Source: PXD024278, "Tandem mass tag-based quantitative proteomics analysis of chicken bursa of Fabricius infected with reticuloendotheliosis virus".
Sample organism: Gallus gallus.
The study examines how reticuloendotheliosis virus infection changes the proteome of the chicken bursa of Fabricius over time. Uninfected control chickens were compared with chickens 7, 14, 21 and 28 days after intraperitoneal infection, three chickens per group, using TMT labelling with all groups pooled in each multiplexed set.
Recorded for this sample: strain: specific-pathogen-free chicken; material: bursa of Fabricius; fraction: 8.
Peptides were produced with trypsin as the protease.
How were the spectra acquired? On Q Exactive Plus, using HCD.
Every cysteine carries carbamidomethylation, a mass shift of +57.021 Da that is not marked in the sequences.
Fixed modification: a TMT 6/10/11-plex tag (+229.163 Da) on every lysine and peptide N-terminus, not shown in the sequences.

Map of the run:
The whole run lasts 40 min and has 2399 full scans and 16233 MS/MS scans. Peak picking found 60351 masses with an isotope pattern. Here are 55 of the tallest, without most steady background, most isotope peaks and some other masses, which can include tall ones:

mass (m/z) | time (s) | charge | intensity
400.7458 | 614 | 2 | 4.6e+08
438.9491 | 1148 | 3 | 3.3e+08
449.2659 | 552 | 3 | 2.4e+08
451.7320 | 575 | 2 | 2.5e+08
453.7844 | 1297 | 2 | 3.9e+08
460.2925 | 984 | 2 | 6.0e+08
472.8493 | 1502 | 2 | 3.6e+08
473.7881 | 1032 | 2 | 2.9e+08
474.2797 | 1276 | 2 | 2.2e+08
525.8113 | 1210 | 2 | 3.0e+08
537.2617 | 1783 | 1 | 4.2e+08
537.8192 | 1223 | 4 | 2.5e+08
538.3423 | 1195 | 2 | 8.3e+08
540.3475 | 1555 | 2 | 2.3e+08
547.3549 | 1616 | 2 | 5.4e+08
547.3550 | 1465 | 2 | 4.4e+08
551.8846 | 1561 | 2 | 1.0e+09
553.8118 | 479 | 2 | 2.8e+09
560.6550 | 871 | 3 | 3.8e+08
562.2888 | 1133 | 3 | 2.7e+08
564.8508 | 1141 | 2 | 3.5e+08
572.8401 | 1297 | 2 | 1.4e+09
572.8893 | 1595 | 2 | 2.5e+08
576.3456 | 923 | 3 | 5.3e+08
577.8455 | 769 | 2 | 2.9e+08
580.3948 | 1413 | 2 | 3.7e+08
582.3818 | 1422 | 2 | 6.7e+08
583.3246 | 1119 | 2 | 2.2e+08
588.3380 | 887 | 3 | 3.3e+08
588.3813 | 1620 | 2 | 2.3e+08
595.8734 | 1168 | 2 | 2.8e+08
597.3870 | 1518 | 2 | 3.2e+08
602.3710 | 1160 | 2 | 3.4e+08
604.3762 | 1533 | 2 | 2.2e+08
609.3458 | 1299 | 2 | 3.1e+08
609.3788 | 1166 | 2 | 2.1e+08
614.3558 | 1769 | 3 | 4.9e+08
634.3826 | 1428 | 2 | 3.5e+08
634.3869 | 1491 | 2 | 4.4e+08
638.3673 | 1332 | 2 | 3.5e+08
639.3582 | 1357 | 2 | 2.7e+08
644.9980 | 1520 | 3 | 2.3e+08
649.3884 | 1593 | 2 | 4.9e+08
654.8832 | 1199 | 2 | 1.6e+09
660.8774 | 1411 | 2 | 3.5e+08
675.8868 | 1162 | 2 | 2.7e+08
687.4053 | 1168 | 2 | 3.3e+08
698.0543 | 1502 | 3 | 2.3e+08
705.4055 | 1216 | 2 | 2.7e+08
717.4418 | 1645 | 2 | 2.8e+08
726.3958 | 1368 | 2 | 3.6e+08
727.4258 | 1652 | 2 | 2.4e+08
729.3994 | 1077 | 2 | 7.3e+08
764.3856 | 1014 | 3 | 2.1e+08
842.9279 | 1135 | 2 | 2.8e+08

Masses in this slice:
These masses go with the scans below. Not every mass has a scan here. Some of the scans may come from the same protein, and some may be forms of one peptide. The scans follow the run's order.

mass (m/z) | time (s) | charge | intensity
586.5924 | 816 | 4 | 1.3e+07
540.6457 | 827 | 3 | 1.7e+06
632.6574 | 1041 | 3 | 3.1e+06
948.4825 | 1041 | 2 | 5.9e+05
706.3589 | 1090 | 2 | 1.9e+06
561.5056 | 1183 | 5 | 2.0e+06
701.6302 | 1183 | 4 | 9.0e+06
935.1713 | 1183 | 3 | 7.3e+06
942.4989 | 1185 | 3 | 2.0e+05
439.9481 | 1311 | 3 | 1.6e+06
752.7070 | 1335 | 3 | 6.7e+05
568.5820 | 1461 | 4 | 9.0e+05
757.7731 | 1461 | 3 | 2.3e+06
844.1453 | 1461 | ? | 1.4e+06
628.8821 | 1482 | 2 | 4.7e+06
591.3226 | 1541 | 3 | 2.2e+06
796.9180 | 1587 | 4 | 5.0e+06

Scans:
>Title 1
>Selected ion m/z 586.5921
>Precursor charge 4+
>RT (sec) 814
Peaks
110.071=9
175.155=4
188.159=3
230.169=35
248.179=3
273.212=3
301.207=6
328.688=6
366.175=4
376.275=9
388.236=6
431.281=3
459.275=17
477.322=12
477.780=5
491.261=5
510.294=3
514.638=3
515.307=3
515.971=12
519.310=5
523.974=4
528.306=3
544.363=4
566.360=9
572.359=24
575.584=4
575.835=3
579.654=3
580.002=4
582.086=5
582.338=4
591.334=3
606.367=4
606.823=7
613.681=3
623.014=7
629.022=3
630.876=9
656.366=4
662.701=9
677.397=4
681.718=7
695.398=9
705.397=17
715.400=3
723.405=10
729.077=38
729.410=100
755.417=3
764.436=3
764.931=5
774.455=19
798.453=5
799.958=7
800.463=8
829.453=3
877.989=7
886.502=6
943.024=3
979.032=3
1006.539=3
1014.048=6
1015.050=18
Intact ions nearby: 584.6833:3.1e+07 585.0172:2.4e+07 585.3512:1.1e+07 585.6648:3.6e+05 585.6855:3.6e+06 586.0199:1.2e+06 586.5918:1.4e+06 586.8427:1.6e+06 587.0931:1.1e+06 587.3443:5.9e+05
Likeliest peptide: ASALPEREEKPAETK, almost certain
Source protein: LIM domain and actin binding 1 (LIMA1, A0A8V0ZRF8)
Matched peaks: tag ion 230.169, a1 273.212, b1 301.207, y1 376.275, b2 388.236, a3 431.281, b3 459.275, y2 477.322, b7++ 477.780, y9+++ 515.971, b10+++ 523.974, a4 544.363, y6++ 566.360, b4 572.359, b12+++ 580.002, parent-H2O++++ 582.086, parent-NH3++++ 582.338, y11+++ 591.334, y3 606.367, b9++ 606.823, b13+++ 623.014, y12+++ 629.022, y7++ 630.876, y4 677.397, y14+++ 681.718, y8++ 695.398, y9-H2O++ 764.436, y9-NH3++ 764.931, y5 774.455, b6 798.453, y10-NH3++ 829.453, y11-NH3++ 877.989, y11++ 886.502

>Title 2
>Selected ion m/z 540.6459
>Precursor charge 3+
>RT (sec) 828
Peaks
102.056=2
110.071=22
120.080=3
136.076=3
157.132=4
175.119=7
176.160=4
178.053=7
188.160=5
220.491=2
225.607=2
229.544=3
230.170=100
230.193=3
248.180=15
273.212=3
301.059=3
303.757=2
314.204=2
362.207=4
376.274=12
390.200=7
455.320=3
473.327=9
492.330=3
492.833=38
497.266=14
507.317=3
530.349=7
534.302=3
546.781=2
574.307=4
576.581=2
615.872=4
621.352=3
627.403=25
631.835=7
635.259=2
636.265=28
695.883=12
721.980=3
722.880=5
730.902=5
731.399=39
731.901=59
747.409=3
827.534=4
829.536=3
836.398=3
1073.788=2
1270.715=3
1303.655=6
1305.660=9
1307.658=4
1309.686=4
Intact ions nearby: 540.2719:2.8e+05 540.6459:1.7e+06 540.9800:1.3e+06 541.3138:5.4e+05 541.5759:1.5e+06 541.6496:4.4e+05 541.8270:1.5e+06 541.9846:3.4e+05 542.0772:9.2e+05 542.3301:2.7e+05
Likeliest peptide: CMDKPGPK, almost certain
Source protein: Mitochondrial import inner membrane translocase subunit (TIMM8A, F1NIC5)
Matched peaks: tag ion 230.170, y4++ 314.204, a1 362.207, y1 376.274, b1 390.200, y2-H2O 455.320, y2 473.327, y5++ 492.833, b4++ 497.266, y3 530.349, b6++ 574.307, y7++ 615.872, y4 627.403, b3 636.265

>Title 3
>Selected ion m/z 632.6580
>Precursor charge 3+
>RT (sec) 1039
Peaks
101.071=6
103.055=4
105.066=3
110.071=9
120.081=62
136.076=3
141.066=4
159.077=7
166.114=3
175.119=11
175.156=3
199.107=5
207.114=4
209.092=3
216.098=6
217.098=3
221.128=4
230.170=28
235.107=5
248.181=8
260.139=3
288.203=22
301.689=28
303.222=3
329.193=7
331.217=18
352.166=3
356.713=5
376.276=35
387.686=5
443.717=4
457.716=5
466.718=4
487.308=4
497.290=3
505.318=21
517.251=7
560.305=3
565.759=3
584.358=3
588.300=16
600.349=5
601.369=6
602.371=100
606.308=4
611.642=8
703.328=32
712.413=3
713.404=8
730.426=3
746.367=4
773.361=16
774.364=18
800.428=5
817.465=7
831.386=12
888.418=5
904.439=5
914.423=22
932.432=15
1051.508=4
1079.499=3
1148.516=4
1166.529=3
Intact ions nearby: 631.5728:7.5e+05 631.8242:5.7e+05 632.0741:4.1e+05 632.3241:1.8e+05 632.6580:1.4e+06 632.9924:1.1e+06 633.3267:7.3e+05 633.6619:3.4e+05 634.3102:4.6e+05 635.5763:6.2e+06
Likeliest peptide: TPCN(deam)AGTFSQPEK, almost certain
Source protein: Mitotic checkpoint protein BUB3 (BUB3, A0A1L1RRQ2)
Matched peaks: Q immonium 101.071, F immonium 120.081, int GT-H2O 141.066, int GT 159.077, int FS-CO 207.114, int SQ 216.098, int FS-H2O 217.098, tag ion 230.170, int FS 235.107, y3++ 301.689, a1 303.222, b1 331.217, y4-H2O++ 356.713, y1 376.276, y2-H2O 487.308, y2 505.318, a3 560.305, y3-H2O 584.358, b3 588.300, y3 602.371, b4 703.328, y4-H2O 712.413, y4-NH3 713.404, y4 730.426, a5 746.367, b5 774.364, y5-NH3 800.428, y5 817.465, b6 831.386, a7 904.439, b7-H2O 914.423, b7 932.432, a8 1051.508, b8 1079.499, b9-H2O 1148.516, b9 1166.529

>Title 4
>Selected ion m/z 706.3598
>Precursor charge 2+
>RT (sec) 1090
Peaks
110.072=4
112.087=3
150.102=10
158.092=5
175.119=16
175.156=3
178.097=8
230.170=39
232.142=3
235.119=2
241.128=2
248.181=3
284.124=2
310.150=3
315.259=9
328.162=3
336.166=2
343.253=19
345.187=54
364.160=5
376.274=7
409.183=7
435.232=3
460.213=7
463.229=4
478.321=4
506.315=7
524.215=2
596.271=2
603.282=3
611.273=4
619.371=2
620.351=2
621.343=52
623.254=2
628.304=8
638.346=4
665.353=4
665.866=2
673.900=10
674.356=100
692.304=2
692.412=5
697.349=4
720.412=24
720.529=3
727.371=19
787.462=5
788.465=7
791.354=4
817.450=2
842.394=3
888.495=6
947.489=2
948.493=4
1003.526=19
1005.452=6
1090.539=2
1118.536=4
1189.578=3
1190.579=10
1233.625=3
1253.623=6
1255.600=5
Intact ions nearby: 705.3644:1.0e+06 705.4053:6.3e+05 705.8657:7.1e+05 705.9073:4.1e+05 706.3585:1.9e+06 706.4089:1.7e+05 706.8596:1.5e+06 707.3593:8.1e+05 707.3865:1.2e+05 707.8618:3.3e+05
Likeliest peptide: LYDVPAN(deam)SM(ox)R, almost certain
Source protein: Mitotic checkpoint protein BUB3 (BUB3, A0A1L1RRQ2)
Matched peaks: R-NH3 immonium 112.087, y1-NH3 158.092, y1 175.119, tag ion 230.170, int PAN(deam) 284.124, a1 315.259, b1 343.253, y3-CH4SO 345.187, y3 409.183, y4-CH4SO 460.213, a2 478.321, b2 506.315, y4 524.215, b3 621.343, y6-CH4SO 628.304, parent-CH4SO++ 674.356, y6 692.304, a4 692.412, parent-H2O++ 697.349, b4 720.412, y7-CH4SO 727.371, b5 817.450, y8-CH4SO 842.394, b6 888.495, b7 1003.526

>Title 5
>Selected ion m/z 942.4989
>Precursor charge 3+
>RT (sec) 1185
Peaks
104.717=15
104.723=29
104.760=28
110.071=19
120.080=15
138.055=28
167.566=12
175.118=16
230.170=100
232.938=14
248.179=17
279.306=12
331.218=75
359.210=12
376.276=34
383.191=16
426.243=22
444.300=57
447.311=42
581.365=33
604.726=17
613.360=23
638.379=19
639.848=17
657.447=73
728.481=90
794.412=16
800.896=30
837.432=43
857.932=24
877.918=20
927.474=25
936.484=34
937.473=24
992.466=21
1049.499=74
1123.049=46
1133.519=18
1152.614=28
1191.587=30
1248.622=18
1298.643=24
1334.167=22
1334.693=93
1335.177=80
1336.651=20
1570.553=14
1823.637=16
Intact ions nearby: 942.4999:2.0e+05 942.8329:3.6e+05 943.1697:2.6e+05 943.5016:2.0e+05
Likeliest peptide: no reliable match

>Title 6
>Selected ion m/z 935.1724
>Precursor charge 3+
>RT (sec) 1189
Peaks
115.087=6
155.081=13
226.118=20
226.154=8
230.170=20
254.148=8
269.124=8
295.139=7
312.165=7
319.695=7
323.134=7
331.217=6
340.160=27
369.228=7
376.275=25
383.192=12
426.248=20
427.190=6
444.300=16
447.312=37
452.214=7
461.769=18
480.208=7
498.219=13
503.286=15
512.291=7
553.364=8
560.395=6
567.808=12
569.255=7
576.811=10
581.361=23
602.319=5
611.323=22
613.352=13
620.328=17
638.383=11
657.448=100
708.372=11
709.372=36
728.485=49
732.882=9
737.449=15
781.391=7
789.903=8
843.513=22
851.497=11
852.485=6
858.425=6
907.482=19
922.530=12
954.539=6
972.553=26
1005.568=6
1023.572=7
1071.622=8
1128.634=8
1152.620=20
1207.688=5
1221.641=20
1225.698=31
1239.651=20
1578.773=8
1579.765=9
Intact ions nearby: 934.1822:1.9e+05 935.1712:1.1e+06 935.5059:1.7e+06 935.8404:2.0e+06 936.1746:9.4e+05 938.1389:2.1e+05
Likeliest peptide: TLHGVNATESPQNPGVEDAPIAK, almost certain
Source protein: LIM domain and actin binding 1 (LIMA1, A0A8V0ZRF8)
Matched peaks: int PG 155.081, int PQ 226.118, tag ion 230.170, int PGV 254.148, int NPG 269.124, b4++ 319.695, b1 331.217, int PQN 340.160, b5++ 369.228, y1 376.275, int PGVE 383.192, b6++ 426.248, int SPQN 427.190, b2 444.300, y2 447.312, b7++ 461.769, int PGVED 498.219, b8-H2O++ 503.286, b8++ 512.291, a3 553.364, y3 560.395, b9-H2O++ 567.808, int PGVEDA 569.255, b9++ 576.811, b3 581.361, b10-H2O++ 611.323, y10++ 613.352, b10++ 620.328, b4 638.383, y4 657.448, y5 728.485, b12++ 732.882, b5 737.449, b13-NH3++ 781.391, b13++ 789.903, y6 843.513, b6 851.497, b15-NH3++ 858.425, b7 922.530, y7-H2O 954.539, y7 972.553, b8-H2O 1005.568, b8 1023.572, y8 1071.622, y9 1128.634, b9 1152.620, y10-H2O 1207.688, b10-H2O 1221.641, y10 1225.698, b10 1239.651

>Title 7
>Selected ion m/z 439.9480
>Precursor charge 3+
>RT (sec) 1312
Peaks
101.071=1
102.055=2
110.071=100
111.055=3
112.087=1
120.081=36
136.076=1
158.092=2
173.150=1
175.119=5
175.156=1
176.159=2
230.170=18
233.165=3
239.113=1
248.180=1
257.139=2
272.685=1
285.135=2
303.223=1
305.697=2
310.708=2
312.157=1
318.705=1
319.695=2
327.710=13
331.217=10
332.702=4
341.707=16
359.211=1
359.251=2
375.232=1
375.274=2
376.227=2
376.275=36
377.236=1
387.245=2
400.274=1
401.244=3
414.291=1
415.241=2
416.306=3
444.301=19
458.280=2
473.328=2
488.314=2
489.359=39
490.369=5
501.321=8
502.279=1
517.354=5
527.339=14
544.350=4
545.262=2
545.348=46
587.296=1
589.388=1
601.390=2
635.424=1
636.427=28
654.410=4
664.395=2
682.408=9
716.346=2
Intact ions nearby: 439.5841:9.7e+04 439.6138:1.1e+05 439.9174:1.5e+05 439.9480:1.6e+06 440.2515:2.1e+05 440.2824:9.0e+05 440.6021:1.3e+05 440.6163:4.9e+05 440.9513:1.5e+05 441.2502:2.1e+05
Likeliest peptide: TLTHFLK, almost certain
Source protein: SKI3 subunit of superkiller complex (TTC37, E1C576)
Matched peaks: H immonium 110.071, F immonium 120.081, tag ion 230.170, int TH 239.113, int HF-CO 257.139, int HF 285.135, a1 303.223, b1 331.217, b4-H2O++ 332.702, b4++ 341.707, y1-NH3 359.251, y1 376.275, y4++ 387.245, b5++ 415.241, a2 416.306, b2 444.301, y2 489.359, a3 517.354, b3-H2O 527.339, b3 545.348, y3 636.427, a4 654.410, b4-H2O 664.395, b4 682.408

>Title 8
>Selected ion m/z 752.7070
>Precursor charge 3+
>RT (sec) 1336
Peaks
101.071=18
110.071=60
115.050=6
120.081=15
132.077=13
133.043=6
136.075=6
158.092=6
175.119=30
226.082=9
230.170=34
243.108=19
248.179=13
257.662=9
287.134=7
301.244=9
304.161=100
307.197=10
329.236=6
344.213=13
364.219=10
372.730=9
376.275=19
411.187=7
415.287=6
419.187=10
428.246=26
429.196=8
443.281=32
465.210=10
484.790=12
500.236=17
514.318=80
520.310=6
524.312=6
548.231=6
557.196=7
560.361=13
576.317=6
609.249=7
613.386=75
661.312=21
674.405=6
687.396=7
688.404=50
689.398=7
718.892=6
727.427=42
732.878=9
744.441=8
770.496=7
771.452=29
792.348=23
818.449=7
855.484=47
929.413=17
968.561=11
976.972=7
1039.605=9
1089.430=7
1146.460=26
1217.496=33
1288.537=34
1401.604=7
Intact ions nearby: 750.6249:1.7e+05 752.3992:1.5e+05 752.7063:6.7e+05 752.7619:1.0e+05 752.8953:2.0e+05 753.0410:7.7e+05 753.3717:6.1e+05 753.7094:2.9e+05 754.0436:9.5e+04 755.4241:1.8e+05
Likeliest peptide: NVAVNQLAAGCHMLEDER, almost certain
Source protein: SKI3 subunit of superkiller complex (TTC37, E1C576)
Matched peaks: Q immonium 101.071, H immonium 110.071, C(cam) immonium 133.043, y1-NH3 158.092, y1 175.119, tag ion 230.170, int NQ 243.108, y2-NH3 287.134, y2 304.161, b1 344.213, a2 415.287, y3 419.187, b2 443.281, y7++ 465.210, b3 514.318, y4 548.231, y10++ 609.249, b4 613.386, y5 661.312, b5 727.427, b12++ 732.878, y6 792.348, b6 855.484, y7 929.413, b7 968.561, b16++ 976.972, b8 1039.605, y8 1089.430, y9 1146.460, y10 1217.496, y11 1288.537, y12 1401.604

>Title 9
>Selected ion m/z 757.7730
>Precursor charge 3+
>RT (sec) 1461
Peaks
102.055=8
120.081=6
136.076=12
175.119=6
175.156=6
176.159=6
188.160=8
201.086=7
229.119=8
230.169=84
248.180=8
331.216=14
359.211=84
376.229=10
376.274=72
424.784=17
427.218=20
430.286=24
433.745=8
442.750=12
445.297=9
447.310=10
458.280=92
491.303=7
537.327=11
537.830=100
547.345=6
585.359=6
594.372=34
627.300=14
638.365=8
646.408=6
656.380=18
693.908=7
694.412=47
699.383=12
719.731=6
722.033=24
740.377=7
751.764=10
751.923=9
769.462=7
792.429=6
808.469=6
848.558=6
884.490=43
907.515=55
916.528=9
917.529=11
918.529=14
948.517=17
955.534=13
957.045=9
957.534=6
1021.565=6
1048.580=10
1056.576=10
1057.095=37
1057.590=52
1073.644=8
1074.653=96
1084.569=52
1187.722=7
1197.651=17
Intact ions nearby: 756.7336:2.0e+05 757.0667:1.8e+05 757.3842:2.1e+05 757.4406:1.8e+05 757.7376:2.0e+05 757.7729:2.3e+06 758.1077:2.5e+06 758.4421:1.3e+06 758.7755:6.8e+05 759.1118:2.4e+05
Likeliest peptide: EVPTLDAEIPEKDK, almost certain
Source protein: Lectin, mannose binding 1 like (LMAN1L, Q5F3E6)
Matched peaks: E immonium 102.055, int AE 201.086, int LD 229.119, tag ion 230.169, a1 331.216, b1 359.211, y1 376.274, y3++ 424.784, int PTLD 427.218, a2 430.286, b2 458.280, y2 491.303, b3-H2O 537.327, y5++ 537.830, y6++ 594.372, int PTLDAE 627.300, b4-H2O 638.365, b4 656.380, y8++ 694.412, int PEKD 699.383, parent-H2O+++ 751.764, y9++ 751.923, b5 769.462, y10++ 808.469, y3 848.558, b6 884.490, y12++ 907.515, b13++ 948.517, b7 955.534, y13++ 957.045, a8 1056.576, y5 1074.653, b8 1084.569, b9 1197.651

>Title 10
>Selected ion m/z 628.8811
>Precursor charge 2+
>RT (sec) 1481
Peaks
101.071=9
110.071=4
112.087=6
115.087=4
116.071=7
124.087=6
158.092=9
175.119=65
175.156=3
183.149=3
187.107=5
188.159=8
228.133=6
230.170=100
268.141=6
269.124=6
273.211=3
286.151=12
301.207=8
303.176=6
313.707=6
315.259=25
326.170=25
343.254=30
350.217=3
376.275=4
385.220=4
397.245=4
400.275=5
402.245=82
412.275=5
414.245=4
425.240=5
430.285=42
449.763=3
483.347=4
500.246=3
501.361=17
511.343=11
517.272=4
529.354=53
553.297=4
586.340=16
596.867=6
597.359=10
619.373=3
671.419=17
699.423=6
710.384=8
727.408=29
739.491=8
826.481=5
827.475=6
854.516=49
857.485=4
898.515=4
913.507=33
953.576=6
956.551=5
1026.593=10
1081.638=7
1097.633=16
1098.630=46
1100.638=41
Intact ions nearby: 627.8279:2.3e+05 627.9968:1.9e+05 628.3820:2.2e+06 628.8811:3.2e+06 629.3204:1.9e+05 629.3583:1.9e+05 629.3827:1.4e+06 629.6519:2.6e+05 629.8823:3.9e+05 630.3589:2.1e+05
Likeliest peptide: AVADLQAALR, highly likely
Source protein: SKI3 subunit of superkiller complex (TTC37, E1C576)
Matched peaks: Q immonium 101.071, R-NH3 immonium 112.087, y1-NH3 158.092, y1 175.119, tag ion 230.170, a1 273.211, b1 301.207, b2 400.275, b4 586.340, y6 671.419, b5 699.423, b6 827.475, y8 857.485, b7 898.515, y9 956.551
Looks chimeric with: ISVPLDVQR (2+, m/z 628.38): y2 303.176, y3 402.245, b2 430.285, y4 517.272, b3 529.354, y6 727.408, b5 739.491, y7 826.481, b6 854.516, y8 913.507, b8 1081.638

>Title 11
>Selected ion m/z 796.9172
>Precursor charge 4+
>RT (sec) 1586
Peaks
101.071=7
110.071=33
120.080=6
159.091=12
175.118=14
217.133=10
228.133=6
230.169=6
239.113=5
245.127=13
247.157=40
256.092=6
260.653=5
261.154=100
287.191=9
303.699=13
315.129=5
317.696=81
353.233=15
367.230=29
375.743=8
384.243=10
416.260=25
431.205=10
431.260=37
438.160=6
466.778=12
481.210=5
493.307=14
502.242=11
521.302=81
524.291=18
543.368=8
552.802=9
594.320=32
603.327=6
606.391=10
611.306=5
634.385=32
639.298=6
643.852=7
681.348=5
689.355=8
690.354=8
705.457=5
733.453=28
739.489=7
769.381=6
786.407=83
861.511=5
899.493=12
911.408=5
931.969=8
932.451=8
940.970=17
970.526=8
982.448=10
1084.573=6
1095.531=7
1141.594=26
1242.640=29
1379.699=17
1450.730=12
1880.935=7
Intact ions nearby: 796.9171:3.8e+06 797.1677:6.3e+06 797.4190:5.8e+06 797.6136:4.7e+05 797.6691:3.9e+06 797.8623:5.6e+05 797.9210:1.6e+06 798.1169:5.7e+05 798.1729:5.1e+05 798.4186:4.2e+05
Likeliest peptide: GPHLVQADGTVPFWAHTGNAIPSADQIR, almost certain
Source protein: Lectin, mannose binding 1 like (LMAN1L, Q5F3E6)
Matched peaks: Q immonium 101.071, H immonium 110.071, F immonium 120.080, W immonium 159.091, y1 175.118, int PF-CO 217.133, int VQ 228.133, tag ion 230.169, int HT 239.113, int PF 245.127, b3++ 261.154, b1 287.191, int QAD 315.129, b4++ 317.696, b5++ 367.230, b2 384.243, y3 416.260, int PFW 431.205, b6++ 431.260, b7++ 466.778, a3 493.307, int PFWA 502.242, b3 521.302, b8++ 524.291, b9++ 552.802, b10-H2O++ 594.320, b10++ 603.327, a4 606.391, b4 634.385, int PFWAH 639.298, b11-H2O++ 643.852, y13-H2O++ 681.348, y6 689.355, y13++ 690.354, a5 705.457, b5 733.453, y7-NH3 769.381, y7 786.407, b6 861.511, y8 899.493, y17-H2O++ 931.969, y17-NH3++ 932.451, y17++ 940.970, y9 970.526, y10 1084.573, y11 1141.594, y12 1242.640, y13 1379.699, y14 1450.730, y17 1880.935

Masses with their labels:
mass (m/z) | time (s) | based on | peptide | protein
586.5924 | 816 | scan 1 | ASALPEREEKPAETK | LIMA1
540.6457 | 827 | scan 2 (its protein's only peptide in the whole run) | CMDKPGPK | TIMM8A (rests on one peptide)
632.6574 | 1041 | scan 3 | TPCN(deam)AGTFSQPEK | BUB3
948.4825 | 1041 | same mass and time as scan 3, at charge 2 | TPCN(deam)AGTFSQPEK | BUB3
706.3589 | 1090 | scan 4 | LYDVPAN(deam)SM(ox)R | BUB3
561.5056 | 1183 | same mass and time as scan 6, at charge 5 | TLHGVNATESPQNPGVEDAPIAK | LIMA1
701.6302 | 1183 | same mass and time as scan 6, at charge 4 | TLHGVNATESPQNPGVEDAPIAK | LIMA1
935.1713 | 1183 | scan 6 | TLHGVNATESPQNPGVEDAPIAK | LIMA1
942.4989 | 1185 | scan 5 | unknown | -
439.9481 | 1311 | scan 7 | TLTHFLK | TTC37
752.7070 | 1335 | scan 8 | NVAVNQLAAGCHMLEDER | TTC37
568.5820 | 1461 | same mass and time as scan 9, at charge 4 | EVPTLDAEIPEKDK | LMAN1L
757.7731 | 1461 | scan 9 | EVPTLDAEIPEKDK | LMAN1L
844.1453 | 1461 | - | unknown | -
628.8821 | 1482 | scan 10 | AVADLQAALR | TTC37
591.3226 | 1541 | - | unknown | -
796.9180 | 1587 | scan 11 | GPHLVQADGTVPFWAHTGNAIPSADQIR | LMAN1L

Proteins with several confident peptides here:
- Scans 1 and 6: 2 peptides of LIM domain and actin binding 1 (LIMA1, A0A8V0ZRF8). These scans cover residues 486-508 and 520-534 of its 764 residues.
- Scans 3 and 4: 2 peptides of Mitotic checkpoint protein BUB3 (BUB3, A0A1L1RRQ2). These scans cover residues 107-116 and 193-205 of its 392 residues.
- Scans 7, 8 and 10: 3 peptides of SKI3 subunit of superkiller complex (TTC37, E1C576). These scans cover residues 476-482, 581-590 and 1232-1249 of its 1562 residues.
- Scans 9 and 11: 2 peptides of Lectin, mannose binding 1 like (LMAN1L, Q5F3E6). These scans cover residues 47-74 and 266-279 of its 503 residues.